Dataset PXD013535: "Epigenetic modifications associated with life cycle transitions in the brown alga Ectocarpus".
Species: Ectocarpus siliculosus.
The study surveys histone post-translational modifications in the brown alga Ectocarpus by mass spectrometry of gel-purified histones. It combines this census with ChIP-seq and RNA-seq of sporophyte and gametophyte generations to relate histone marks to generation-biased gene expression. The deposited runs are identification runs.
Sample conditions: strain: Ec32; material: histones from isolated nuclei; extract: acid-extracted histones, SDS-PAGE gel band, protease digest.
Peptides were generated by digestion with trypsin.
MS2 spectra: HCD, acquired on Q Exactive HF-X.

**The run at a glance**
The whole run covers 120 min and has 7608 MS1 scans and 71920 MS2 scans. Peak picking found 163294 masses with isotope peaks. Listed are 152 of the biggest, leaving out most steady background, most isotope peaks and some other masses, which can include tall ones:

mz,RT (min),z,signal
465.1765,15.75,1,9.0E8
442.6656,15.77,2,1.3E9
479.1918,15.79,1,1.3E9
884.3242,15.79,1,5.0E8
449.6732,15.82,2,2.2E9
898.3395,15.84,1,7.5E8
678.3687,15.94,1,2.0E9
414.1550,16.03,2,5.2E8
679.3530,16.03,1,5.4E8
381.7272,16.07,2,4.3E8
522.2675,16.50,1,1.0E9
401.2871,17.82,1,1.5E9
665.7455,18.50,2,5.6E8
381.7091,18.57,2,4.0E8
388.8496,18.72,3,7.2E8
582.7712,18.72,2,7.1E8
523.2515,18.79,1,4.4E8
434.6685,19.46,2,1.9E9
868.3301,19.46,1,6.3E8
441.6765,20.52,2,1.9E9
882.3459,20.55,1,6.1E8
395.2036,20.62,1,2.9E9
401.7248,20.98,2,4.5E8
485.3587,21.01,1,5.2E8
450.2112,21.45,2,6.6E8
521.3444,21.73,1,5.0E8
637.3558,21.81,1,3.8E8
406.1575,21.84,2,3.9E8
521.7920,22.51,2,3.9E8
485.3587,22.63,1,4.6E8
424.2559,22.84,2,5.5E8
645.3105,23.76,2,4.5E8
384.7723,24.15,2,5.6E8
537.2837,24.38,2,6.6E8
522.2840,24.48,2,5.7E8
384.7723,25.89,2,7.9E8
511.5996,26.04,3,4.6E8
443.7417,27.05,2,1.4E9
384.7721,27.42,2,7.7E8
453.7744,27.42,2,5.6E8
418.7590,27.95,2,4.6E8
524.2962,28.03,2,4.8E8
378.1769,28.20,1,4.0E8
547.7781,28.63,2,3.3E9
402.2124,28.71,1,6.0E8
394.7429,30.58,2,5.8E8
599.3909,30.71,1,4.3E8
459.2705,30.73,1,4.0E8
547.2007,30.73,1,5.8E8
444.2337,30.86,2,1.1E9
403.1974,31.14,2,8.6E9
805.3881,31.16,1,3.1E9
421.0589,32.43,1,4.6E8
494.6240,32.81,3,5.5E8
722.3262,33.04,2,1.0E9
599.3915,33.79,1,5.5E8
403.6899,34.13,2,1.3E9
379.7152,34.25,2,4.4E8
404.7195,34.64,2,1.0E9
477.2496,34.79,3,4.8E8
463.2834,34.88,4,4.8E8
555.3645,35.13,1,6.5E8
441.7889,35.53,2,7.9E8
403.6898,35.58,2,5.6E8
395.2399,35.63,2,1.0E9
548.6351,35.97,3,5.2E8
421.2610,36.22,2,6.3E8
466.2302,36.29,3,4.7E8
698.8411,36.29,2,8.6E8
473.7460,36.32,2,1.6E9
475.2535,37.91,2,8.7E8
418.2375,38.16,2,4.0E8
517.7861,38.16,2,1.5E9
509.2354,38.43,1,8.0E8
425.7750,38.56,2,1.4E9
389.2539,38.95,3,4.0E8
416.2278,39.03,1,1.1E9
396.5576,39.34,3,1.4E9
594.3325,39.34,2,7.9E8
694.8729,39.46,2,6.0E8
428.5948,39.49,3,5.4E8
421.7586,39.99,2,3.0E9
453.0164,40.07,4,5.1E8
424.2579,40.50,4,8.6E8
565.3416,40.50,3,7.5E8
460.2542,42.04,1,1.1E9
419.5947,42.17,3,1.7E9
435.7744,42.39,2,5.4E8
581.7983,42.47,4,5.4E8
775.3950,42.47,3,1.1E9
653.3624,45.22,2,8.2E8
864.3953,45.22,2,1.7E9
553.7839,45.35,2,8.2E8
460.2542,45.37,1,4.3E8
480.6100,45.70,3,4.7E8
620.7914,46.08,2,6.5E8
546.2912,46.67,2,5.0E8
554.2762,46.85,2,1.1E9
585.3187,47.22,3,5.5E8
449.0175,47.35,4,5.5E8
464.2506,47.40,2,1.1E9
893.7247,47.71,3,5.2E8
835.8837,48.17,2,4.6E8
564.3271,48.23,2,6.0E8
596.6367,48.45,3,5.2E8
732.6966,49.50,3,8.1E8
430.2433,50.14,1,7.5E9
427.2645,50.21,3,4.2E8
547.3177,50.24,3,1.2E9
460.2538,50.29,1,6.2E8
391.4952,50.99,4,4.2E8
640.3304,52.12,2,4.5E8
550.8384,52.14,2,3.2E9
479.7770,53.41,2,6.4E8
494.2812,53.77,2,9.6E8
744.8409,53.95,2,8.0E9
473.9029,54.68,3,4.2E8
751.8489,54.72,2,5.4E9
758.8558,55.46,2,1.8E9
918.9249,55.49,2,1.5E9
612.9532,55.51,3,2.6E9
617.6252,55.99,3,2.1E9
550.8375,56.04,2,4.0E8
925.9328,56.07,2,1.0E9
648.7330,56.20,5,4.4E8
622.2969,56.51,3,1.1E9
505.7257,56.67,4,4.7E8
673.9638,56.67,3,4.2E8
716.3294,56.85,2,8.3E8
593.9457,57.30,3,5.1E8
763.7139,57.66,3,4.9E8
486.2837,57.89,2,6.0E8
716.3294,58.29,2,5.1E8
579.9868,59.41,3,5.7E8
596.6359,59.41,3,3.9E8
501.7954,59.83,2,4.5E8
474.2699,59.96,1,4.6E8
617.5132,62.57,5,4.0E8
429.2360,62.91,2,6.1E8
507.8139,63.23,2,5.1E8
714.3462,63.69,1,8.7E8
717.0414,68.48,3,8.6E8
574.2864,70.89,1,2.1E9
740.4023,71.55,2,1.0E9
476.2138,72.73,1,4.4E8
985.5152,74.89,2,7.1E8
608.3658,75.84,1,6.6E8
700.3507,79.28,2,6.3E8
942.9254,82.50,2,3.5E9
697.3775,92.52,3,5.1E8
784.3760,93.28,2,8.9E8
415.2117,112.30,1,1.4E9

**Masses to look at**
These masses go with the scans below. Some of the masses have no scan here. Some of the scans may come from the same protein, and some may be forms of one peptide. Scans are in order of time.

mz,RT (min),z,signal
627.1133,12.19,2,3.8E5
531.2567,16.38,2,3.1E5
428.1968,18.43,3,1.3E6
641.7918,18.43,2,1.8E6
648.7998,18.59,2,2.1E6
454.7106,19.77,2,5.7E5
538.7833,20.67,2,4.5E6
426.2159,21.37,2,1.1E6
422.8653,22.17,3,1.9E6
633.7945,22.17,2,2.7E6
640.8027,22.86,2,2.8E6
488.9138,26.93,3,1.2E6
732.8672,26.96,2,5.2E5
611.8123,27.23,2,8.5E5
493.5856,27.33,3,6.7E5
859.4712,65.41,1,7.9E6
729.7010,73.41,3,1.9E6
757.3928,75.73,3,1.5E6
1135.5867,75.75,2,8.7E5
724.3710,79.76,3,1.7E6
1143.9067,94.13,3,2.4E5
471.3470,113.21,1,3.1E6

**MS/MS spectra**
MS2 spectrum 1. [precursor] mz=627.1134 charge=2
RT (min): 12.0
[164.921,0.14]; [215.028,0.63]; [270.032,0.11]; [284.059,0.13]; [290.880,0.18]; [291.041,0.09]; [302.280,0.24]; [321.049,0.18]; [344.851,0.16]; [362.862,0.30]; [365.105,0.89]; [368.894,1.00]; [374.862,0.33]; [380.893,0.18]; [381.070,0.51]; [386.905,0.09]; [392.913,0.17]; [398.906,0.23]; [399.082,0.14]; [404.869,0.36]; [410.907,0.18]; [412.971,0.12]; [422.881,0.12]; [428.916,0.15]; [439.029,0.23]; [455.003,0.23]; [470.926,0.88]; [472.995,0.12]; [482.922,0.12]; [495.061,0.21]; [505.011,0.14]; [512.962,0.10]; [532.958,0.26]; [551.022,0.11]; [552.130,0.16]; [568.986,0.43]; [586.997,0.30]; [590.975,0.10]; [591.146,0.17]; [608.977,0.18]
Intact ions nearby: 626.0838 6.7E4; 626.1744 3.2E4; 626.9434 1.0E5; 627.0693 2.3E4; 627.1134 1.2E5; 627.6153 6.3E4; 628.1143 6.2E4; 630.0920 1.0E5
Assignment: none found

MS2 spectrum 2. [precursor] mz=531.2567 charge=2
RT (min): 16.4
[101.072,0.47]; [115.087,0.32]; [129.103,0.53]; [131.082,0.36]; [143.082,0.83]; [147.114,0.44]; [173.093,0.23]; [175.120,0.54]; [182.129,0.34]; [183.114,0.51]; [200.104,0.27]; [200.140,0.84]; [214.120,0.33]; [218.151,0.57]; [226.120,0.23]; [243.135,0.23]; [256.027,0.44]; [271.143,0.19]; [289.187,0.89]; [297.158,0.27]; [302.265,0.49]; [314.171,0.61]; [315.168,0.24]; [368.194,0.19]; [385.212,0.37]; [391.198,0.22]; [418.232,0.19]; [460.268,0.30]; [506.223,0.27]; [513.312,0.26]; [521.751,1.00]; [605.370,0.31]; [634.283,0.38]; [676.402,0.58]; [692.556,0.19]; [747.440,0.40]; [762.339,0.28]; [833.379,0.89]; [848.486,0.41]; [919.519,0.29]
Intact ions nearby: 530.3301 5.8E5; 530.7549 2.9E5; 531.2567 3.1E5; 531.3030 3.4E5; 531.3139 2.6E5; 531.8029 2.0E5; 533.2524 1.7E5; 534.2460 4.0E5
Assignment: not identified

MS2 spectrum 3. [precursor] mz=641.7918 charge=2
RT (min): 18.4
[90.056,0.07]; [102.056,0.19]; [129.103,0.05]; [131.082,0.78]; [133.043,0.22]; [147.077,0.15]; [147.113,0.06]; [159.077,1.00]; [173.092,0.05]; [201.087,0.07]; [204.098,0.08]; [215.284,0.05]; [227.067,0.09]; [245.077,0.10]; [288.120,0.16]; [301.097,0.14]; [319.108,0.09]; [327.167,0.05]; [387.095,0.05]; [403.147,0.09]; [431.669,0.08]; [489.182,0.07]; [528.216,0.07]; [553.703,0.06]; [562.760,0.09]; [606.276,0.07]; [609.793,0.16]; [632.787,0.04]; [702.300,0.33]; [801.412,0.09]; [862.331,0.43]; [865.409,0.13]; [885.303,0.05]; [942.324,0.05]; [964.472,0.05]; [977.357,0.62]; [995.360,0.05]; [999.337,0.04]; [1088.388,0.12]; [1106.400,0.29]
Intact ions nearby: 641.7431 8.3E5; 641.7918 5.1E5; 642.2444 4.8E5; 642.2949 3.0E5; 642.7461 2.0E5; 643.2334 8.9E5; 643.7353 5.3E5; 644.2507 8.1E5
Assignment: ASC[+57.0215]VGDKDGM[+15.9949]VK, 0.90
Protein: Dihydrolipoyl dehydrogenase (GCSL, D8LBF4)
Annotation:
  159.08 b2
  131.08 a2
  133.04 imm(C(cam))
  609.79 parent-64^2
  301.10 b3-18
  865.41 y8
  562.76 y10^2
  319.11 b3
  801.41 y8-64
  606.28 y11^2
  147.11 y1
  964.47 y9
  129.10 y1-18
  632.79 parent-18^2

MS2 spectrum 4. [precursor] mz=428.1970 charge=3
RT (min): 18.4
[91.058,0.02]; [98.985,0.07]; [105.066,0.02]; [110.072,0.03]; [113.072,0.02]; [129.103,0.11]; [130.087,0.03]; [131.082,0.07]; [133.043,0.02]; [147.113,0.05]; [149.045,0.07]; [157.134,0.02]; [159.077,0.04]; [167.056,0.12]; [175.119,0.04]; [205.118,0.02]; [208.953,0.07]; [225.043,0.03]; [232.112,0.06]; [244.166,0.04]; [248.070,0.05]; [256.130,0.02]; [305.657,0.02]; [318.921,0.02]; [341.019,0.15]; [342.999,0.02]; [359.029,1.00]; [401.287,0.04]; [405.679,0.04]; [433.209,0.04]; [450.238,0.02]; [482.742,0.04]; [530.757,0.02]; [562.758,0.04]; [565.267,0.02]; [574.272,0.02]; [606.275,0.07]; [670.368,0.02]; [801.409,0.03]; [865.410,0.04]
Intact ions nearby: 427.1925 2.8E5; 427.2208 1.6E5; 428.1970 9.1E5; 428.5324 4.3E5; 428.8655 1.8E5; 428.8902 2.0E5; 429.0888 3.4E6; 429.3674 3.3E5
The same neutral mass as scan 3, at another charge and at about the same time. The peaks in common include that scan's b2, y1, y8, y10^2 and y11^2.
Assignment: ASC[+57.0215]VGDKDGM[+15.9949]VK, 0.99
Protein: Dihydrolipoyl dehydrogenase (GCSL, D8LBF4)
Annotation:
  129.10 y1-18
  131.08 a2
  606.28 y11^2
  147.11 y1
  159.08 b2
  482.74 y9^2
  865.41 y8
  562.76 y10^2
  433.21 y8^2
  130.09 y1-17
  801.41 y8-64
  574.27 y11-64^2
  133.04 imm(C(cam))
  565.27 y5
  450.24 y4
  530.76 y10-64^2

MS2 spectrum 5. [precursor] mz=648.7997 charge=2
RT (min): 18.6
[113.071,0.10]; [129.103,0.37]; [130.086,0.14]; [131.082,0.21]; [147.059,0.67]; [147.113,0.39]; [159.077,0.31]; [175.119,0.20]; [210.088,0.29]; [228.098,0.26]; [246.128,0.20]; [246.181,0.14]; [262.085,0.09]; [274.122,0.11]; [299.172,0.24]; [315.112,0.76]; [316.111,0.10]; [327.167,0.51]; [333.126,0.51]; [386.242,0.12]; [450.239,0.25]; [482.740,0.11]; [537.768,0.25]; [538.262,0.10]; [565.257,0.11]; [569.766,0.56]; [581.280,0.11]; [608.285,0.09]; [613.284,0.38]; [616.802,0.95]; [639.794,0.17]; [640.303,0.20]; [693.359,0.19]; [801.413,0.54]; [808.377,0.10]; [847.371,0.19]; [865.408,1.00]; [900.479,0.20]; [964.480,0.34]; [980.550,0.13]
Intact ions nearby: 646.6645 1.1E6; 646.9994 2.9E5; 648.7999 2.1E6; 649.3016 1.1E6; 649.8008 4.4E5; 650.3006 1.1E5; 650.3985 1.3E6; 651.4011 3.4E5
Against scan 4, this peptide measures about 14.02 Da heavier. Recurring here: that scan's b2, y1 and y4. Moved by the same mass, divided by the ion's charge: scan 4's y10^2 to 569.77, y11^2 to 613.28.
Assignment: ASC[+57.0215]VGDK[+14.0157]DGM[+15.9949]VK, 0.90
Protein: Dihydrolipoyl dehydrogenase (GCSL, D8LBF4)
Annotation:
  616.80 parent-64^2
  569.77 y10^2
  147.11 y1
  613.28 y11^2
  129.10 y1-18
  159.08 b2
  450.24 y4
  537.77 y10-64^2
  131.08 a2
  847.37 b8
  639.79 parent-18^2
  246.18 y2
  130.09 y1-17
  386.24 y4-64
  581.28 y11-64^2

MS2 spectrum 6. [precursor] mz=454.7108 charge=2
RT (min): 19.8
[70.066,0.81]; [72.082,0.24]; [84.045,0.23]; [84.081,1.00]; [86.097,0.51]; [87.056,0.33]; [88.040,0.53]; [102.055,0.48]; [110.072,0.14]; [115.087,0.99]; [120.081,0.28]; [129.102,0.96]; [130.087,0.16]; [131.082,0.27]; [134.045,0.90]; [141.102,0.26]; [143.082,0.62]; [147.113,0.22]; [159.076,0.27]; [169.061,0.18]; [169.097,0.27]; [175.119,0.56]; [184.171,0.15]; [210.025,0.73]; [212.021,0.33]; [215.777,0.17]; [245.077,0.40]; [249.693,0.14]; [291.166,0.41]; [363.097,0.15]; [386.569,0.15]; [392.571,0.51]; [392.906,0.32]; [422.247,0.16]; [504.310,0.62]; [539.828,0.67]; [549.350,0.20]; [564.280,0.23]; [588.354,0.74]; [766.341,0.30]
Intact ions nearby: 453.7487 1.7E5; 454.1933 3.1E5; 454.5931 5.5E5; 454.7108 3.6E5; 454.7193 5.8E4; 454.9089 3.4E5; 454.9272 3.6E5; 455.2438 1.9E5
Assignment: AASDC[+57.0215]ISGK, 0.99
Protein: DUF4281 domain-containing protein (Esi_0227_0014, D7FS33)
Annotation:
  84.08 imm(K-17)
  115.09 a2
  129.10 y1-18
  143.08 b2
  88.04 imm(D)
  86.10 imm(L/I)
  291.17 y3
  766.34 y7
  564.28 y5
  147.11 y1
  130.09 y1-17
  363.10 int SDC[+57.0215]

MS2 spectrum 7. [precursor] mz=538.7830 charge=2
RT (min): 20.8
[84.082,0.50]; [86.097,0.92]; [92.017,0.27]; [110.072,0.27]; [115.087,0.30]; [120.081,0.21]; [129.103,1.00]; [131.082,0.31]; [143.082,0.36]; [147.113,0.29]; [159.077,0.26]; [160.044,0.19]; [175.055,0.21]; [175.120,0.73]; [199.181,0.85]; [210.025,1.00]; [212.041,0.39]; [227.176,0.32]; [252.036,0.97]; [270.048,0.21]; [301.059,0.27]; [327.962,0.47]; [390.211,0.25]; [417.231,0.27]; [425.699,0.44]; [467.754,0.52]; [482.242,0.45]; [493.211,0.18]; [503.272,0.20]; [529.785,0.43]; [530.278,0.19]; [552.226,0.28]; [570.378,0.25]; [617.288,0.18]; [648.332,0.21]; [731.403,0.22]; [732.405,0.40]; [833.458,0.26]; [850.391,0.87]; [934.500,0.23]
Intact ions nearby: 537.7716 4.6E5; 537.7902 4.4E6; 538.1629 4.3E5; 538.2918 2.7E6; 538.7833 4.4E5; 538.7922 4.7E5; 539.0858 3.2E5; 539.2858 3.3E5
Assignment: ILSDKETDR, 0.99
Protein: Dihydrolipoyl dehydrogenase (GCSL, D8LBF4)
Annotation:
  86.10 imm(L/I)
  850.39 y7
  199.18 a2
  175.12 y1
  84.08 imm(K-17)
  482.24 y8^2
  425.70 y7^2
  227.18 b2
  648.33 y5

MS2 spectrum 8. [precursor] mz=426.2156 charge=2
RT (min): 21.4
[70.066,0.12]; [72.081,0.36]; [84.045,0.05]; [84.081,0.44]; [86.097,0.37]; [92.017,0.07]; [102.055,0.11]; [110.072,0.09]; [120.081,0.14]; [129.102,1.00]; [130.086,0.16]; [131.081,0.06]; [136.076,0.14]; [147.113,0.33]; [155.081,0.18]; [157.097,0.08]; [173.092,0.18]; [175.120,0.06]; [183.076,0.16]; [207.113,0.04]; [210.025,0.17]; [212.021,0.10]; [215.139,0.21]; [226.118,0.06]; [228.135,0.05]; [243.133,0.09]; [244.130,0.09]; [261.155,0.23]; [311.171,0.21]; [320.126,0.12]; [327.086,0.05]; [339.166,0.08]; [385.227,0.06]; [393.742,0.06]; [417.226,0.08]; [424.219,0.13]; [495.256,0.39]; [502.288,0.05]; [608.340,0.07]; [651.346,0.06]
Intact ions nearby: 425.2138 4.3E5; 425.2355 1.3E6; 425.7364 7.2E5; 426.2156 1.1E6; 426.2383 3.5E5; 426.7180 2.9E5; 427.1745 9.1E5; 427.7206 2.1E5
Assignment: EAGVAYNK, 0.95
Protein: Dihydrolipoyl dehydrogenase (GCSL, D8LBF4)
Annotation:
  129.10 y1-18
  84.08 imm(K-17)
  495.26 y4
  72.08 imm(V)
  147.11 y1
  261.16 y2
  173.09 a2
  183.08 b2-18
  130.09 y1-17
  136.08 imm(Y)
  424.22 y3
  102.06 a1
  244.13 y2-17
  339.17 b4-18
  651.35 y6
  84.05 imm(E-18)
  228.14 int AGV

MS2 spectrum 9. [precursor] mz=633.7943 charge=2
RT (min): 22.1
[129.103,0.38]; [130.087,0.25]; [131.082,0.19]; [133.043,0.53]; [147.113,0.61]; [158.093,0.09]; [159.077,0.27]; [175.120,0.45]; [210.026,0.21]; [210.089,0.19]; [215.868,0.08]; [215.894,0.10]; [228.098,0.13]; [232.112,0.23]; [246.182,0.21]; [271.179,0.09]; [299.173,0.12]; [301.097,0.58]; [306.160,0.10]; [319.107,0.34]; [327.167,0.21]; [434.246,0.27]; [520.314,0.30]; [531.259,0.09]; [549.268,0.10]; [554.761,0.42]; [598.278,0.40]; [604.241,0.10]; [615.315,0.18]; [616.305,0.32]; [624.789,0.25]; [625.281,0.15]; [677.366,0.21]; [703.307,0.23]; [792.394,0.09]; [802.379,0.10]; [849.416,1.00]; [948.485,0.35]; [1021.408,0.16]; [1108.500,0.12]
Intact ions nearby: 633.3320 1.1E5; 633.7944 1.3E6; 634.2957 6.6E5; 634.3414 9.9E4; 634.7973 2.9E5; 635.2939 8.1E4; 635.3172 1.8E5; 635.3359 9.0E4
Relative to scan 3, this peptide measures about 15.99 Da lighter. Shared peaks include scan 3's b2, b3 and y1. Shifted by that mass, divided by the ion's charge: scan 3's y8 to 849.42, y9 to 948.49, y10^2 to 554.76, y11^2 to 598.28.
Assignment: ASC[+57.0215]VGDKDGMVK, 0.99
Protein: Dihydrolipoyl dehydrogenase (GCSL, D8LBF4)
Annotation:
  849.42 y8
  147.11 y1
  301.10 b3-18
  133.04 imm(C(cam))
  554.76 y10^2
  598.28 y11^2
  129.10 y1-18
  948.49 y9
  319.11 b3
  159.08 b2
  434.25 y4
  624.79 parent-18^2
  130.09 y1-17
  246.18 y2
  677.37 y6
  131.08 a2
  1021.41 b10
  625.28 parent-17^2
  549.27 y5
  792.39 y7
  531.26 y5-18

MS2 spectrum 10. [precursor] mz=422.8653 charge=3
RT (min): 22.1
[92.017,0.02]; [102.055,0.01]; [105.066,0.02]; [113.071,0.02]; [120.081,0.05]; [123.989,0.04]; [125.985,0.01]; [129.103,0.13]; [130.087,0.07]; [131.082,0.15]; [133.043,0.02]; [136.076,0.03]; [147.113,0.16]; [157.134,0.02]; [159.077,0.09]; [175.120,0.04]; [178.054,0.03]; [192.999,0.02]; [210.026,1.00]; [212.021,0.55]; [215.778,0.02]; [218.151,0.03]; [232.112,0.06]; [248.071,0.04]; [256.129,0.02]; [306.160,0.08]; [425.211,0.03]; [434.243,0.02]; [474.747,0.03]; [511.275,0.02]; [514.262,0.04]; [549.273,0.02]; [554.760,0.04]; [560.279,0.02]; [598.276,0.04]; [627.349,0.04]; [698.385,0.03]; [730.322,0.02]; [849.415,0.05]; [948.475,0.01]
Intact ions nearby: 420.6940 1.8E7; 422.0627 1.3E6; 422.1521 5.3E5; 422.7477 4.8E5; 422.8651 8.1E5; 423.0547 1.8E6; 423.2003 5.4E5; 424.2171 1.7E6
The same neutral mass as scan 9, at another charge and at about the same time. Recurring here: scan 9's b2, y1, y4, y5, y8, y9, y10^2 and y11^2.
Assignment: ASC[+57.0215]VGDKDGMVK, 0.99
Protein: Dihydrolipoyl dehydrogenase (GCSL, D8LBF4)
Annotation:
  147.11 y1
  131.08 a2
  129.10 y1-18
  159.08 b2
  130.09 y1-17
  849.42 y8
  598.28 y11^2
  554.76 y10^2
  425.21 y8^2
  474.75 y9^2
  133.04 imm(C(cam))
  434.24 y4
  549.27 y5
  948.48 y9

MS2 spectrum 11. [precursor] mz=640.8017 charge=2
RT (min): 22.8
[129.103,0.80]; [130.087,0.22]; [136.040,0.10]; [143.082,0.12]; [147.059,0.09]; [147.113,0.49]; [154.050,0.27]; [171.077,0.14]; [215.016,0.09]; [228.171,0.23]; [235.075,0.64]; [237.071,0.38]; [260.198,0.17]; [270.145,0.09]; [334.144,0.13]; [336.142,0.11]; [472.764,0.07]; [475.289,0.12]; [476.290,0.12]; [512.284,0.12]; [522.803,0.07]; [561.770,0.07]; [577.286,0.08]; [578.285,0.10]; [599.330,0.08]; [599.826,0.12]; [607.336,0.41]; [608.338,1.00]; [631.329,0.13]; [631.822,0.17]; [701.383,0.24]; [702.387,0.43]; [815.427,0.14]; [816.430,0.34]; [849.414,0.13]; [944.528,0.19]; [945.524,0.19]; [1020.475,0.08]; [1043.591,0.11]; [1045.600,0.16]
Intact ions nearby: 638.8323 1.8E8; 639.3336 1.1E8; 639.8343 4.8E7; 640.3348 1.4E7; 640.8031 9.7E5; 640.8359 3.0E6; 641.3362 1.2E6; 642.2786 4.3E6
Assignment: ASC[+71.0371]VGDKDGMVK, 0.40 / something else, 0.60
Protein: Dihydrolipoyl dehydrogenase (GCSL, D8LBF4), if the peptide is right
Annotation:
  129.10 y1-18
  147.11 y1
  228.17 y2-18
  130.09 y1-17
  849.41 y8
  561.77 y10^2

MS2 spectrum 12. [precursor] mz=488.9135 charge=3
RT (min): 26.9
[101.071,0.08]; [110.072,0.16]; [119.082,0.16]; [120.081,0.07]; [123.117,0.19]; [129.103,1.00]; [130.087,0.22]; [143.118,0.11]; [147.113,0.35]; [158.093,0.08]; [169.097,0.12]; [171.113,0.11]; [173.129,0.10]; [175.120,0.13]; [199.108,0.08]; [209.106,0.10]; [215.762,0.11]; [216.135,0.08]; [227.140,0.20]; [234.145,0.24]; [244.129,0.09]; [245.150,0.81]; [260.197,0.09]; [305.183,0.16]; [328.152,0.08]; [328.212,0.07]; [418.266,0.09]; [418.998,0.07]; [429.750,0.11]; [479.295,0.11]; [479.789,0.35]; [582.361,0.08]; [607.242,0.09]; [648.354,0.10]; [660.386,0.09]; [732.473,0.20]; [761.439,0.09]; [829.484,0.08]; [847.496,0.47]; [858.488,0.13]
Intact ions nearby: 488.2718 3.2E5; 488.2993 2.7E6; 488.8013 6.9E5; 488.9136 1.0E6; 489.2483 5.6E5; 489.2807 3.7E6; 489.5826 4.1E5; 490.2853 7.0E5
Assignment: TC[+57.0215]HAHPTLSEALK, 0.90
Protein: Dihydrolipoyl dehydrogenase (GCSL, D8LBF4)
Annotation:
  129.10 y1-18
  147.11 y1
  130.09 y1-17
  110.07 imm(H)
  858.49 y8
  429.75 y8^2
  660.39 y6
  260.20 y2
  607.24 b5
  761.44 y7

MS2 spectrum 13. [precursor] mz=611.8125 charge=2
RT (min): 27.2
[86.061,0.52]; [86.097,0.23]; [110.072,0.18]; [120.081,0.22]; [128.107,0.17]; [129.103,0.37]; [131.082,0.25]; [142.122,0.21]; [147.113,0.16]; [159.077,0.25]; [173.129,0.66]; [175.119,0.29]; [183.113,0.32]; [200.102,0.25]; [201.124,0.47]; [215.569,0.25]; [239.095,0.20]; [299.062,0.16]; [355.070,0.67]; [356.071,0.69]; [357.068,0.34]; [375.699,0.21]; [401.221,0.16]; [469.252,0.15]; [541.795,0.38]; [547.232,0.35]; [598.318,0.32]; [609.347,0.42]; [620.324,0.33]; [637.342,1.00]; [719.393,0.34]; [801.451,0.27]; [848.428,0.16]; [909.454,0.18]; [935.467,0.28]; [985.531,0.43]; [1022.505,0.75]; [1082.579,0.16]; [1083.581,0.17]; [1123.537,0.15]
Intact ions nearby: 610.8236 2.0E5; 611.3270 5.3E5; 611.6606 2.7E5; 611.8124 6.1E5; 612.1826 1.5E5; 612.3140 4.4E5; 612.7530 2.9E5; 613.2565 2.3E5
Assignment: VTSSEVTESGVK, 0.99
Protein: Dihydrolipoyl dehydrogenase (GCSL, D8LBF4)
Annotation:
  1022.51 y10
  173.13 a2
  201.12 b2
  129.10 y1-18
  719.39 y7
  620.32 y6
  183.11 b2-18
  935.47 y9
  848.43 y8
  147.11 y1
  1123.54 y11

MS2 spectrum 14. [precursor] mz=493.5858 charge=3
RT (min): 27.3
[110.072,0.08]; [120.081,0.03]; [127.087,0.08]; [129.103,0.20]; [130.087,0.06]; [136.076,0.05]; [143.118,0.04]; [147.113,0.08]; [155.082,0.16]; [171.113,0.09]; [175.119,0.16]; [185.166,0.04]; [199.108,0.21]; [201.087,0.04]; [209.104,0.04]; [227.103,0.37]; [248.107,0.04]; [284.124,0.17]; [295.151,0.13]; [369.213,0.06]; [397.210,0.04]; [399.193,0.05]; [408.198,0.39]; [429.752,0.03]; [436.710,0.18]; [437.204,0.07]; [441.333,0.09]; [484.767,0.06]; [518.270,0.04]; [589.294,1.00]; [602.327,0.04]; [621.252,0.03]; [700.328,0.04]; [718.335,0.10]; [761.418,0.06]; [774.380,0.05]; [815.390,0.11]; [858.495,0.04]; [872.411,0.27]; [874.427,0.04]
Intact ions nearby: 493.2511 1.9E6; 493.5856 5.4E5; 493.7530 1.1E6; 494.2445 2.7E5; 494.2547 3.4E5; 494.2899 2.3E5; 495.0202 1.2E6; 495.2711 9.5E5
Assignment: TC[+71.0371]HAHPTLSEALK, 0.40 / something else, 0.60
Protein: Dihydrolipoyl dehydrogenase (GCSL, D8LBF4), if the peptide is right
Annotation:
  129.10 y1-18
  147.11 y1
  110.07 imm(H)
  130.09 y1-17
  602.33 y11^2
  858.50 y8
  248.11 a2
  429.75 y8^2
  621.25 b5

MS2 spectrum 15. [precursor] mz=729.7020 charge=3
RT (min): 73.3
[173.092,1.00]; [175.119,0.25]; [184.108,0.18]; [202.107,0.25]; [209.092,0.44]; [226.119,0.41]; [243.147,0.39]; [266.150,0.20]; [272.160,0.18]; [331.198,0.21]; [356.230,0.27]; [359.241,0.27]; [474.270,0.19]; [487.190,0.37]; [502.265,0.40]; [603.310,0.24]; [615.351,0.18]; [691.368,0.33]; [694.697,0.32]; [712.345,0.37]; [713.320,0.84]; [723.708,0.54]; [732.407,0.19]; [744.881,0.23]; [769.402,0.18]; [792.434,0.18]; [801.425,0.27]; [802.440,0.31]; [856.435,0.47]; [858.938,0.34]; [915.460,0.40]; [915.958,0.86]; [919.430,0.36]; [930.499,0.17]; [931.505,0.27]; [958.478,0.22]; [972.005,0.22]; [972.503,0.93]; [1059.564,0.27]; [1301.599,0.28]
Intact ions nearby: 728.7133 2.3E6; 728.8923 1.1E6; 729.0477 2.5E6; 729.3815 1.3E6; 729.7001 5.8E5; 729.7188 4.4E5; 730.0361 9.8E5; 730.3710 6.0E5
Assignment: TAVPSVFAIGDC[+57.0215]ISGPM[+15.9949]LAHK, 0.90
Protein: Dihydrolipoyl dehydrogenase (GCSL, D8LBF4)
Annotation:
  173.09 b2
  856.44 y8
  502.27 int PSVFA
  1301.60 y12
  958.48 y18^2
  769.40 y7
  272.16 b3
  615.35 int PSVFAI
  792.43 y8-64
Probably co-isolated: NKLNDLEDALQQAKEDLAR (3+), giving y1 175.12, b2 243.15, b3 356.23, y3 359.24, y4 474.27, y5 603.31, y7 802.44, y8 930.50

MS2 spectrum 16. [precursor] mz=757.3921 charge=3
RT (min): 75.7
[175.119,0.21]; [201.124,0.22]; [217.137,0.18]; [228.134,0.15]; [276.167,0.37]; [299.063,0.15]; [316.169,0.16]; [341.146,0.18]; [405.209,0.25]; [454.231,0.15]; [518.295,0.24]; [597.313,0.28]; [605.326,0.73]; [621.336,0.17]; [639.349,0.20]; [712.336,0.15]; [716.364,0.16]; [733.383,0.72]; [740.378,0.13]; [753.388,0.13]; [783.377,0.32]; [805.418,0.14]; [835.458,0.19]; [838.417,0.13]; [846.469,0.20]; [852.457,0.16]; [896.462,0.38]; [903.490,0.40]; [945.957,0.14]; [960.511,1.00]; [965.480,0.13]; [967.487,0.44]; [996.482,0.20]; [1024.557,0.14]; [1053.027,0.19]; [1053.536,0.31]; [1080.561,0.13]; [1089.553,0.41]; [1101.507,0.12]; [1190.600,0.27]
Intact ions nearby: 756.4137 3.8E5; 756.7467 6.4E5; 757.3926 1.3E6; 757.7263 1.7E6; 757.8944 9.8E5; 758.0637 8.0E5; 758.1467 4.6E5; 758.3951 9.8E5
Assignment: LGGPNTVNVDLTEGGLQSLETR, 0.99
Protein: Dihydrolipoyl dehydrogenase (GCSL, D8LBF4)
Annotation:
  960.51 y9
  605.33 y5
  733.38 y6
  967.49 b10
  1089.55 y10
  903.49 y8
  276.17 y2
  1190.60 y11
  405.21 y3
  518.30 y4
  201.12 int TV
  175.12 y1
  846.47 y7
  639.35 b7
  621.34 b7-18
  716.36 y6-17
  852.46 b9
  228.13 b3
  1080.56 b11
  753.39 b8

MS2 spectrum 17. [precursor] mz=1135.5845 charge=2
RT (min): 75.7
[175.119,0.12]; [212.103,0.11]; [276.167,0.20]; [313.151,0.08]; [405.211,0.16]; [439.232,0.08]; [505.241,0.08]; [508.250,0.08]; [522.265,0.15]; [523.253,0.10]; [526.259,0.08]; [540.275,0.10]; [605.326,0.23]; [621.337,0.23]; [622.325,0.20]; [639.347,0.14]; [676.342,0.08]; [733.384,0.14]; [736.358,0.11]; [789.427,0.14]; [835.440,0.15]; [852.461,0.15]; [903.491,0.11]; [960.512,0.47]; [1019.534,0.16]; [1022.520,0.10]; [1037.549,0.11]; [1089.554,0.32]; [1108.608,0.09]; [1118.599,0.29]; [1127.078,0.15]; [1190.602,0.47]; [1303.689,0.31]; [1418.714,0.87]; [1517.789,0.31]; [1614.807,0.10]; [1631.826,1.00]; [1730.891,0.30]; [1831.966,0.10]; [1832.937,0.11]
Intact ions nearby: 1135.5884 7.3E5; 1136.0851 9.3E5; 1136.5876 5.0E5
Same neutral mass as scan 16, in a different charge state and at about the same time. Shared peaks include that scan's y2, y3, y5, y6, y8, y9, y10 and y11.
Assignment: LGGPNTVNVDLTEGGLQSLETR, 0.99
Protein: Dihydrolipoyl dehydrogenase (GCSL, D8LBF4)
Annotation:
  1631.83 y15
  1418.71 y13
  1190.60 y11
  960.51 y9
  1089.55 y10
  1517.79 y14
  1303.69 y12
  1730.89 y16
  621.34 b7-18
  605.33 y5
  622.33 b7-17
  276.17 y2
  405.21 y3
  522.27 b6-18
  835.44 b9-17
  1127.08 parent-17^2
  852.46 b9
  639.35 b7
  733.38 y6
  175.12 y1
  212.10 int PN
  903.49 y8
  736.36 b8-17
  523.25 b6-17
  1614.81 y15-17
  540.28 b6
  526.26 int PNTVN
  313.15 int PNT
  439.23 b5

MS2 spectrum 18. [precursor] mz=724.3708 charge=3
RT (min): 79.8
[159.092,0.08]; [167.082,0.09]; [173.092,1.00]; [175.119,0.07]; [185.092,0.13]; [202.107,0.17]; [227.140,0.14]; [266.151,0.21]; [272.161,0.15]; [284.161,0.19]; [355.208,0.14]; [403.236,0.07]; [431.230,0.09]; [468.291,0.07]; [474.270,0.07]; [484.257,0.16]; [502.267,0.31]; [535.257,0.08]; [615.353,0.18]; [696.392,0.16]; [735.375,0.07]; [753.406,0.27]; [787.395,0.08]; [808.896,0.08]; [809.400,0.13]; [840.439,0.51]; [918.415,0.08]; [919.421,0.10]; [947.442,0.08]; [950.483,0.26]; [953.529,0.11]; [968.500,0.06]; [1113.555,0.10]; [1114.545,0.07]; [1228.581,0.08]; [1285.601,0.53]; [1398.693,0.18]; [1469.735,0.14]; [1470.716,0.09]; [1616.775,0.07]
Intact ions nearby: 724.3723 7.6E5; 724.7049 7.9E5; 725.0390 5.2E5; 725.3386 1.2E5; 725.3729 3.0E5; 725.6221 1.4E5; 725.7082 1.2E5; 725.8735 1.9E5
Against scan 15, the neutral mass is about 15.99 Da lighter. Shared peaks include scan 15's b2 and b3. Shifted by that mass, divided by the ion's charge: that scan's y7 to 753.41, y8 to 840.44, y12 to 1285.60, y18^2 to 950.48.
Assignment: TAVPSVFAIGDC[+57.0215]ISGPMLAHK, 0.99
Protein: Dihydrolipoyl dehydrogenase (GCSL, D8LBF4)
Annotation:
  173.09 b2
  1285.60 y12
  840.44 y8
  502.27 int PSVFA
  753.41 y7
  950.48 y18^2
  266.15 int VPS-18
  284.16 int VPS
  1398.69 y13
  615.35 int PSVFAI
  696.39 y6
  272.16 b3
  355.21 y3
  1469.74 y14
  185.09 int PS
  809.40 y15^2+i
  953.53 y9
  1113.56 y10
  431.23 int PSVF
  167.08 int PS-18
  1228.58 y11
  808.90 y15^2
  468.29 y4
  735.38 y14^2
  1616.78 y15

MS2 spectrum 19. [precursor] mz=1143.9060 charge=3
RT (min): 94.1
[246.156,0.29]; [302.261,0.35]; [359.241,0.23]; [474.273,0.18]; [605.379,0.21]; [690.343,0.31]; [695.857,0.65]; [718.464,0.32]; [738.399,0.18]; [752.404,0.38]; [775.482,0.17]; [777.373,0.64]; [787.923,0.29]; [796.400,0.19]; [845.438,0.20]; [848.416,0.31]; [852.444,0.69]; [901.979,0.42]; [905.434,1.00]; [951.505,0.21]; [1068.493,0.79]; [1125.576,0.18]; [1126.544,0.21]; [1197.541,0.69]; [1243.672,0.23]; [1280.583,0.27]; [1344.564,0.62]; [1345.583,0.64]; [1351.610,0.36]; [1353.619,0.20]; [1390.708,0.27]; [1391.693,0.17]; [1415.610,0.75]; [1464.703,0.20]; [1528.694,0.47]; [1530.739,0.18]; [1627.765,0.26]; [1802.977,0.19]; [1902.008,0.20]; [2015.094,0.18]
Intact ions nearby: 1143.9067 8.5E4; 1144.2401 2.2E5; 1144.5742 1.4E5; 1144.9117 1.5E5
Assignment: ILGAHILGPNAGEM[+15.9949]IAEVVLAM[+15.9949]EYGASSEDIAR, 0.99
Protein: Dihydrolipoyl dehydrogenase (GCSL, D8LBF4)
Annotation:
  905.43 y9
  1068.49 y10
  1415.61 y13
  1197.54 y11
  852.44 b17^2
  695.86 b14^2
  777.37 y7
  1344.56 y12
  1528.69 y14
  901.98 b18^2
  752.40 b15^2
  1351.61 y13-64
  718.46 b7
  848.42 y8
  690.34 y6
  787.92 b16^2
  246.16 y2
  1390.71 b14
  1280.58 y12-64
  1627.77 y15
  359.24 y3
  1243.67 b13
  951.51 b19^2
  605.38 b6
  1464.70 y14-64
  1902.01 b19
  474.27 y4
  2015.09 b20
  775.48 b8

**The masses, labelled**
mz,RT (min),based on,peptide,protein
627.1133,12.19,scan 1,unassigned,-
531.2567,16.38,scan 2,unassigned,-
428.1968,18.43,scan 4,ASC[+57.0215]VGDKDGM[+15.9949]VK,GCSL
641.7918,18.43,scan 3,ASC[+57.0215]VGDKDGM[+15.9949]VK,GCSL
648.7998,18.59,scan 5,ASC[+57.0215]VGDK[+14.0157]DGM[+15.9949]VK,GCSL
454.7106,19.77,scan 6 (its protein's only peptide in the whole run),AASDC[+57.0215]ISGK,DUF4281 domain-containing protein (D7FS33) (rests on one peptide)
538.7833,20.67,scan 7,ILSDKETDR,GCSL
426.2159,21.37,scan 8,EAGVAYNK,GCSL
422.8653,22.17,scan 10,ASC[+57.0215]VGDKDGMVK,GCSL
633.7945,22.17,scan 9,ASC[+57.0215]VGDKDGMVK,GCSL
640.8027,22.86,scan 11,ASC[+71.0371]VGDKDGMVK (only a guess),"GCSL, if the peptide is right"
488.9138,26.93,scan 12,TC[+57.0215]HAHPTLSEALK,GCSL
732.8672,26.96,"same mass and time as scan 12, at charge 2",TC[+57.0215]HAHPTLSEALK,GCSL
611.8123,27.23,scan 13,VTSSEVTESGVK,GCSL
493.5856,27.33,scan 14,TC[+71.0371]HAHPTLSEALK (only a guess),"GCSL, if the peptide is right"
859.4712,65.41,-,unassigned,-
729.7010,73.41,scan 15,TAVPSVFAIGDC[+57.0215]ISGPM[+15.9949]LAHK,GCSL
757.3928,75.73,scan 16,LGGPNTVNVDLTEGGLQSLETR,GCSL
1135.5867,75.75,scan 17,LGGPNTVNVDLTEGGLQSLETR,GCSL
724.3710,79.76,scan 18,TAVPSVFAIGDC[+57.0215]ISGPMLAHK,GCSL
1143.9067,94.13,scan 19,ILGAHILGPNAGEM[+15.9949]IAEVVLAM[+15.9949]EYGASSEDIAR,GCSL
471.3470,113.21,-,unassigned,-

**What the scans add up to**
- Scans 3, 4, 5, 7, 8, 9, 10, 12, 13, 15, 16, 17, 18 and 19: 8 peptides of Dihydrolipoyl dehydrogenase (GCSL, D8LBF4). These scans cover residues 150-171, 273-284, 339-359, 405-412 and 423-489 of its 502 residues. Scans 11 and 14 may belong here too.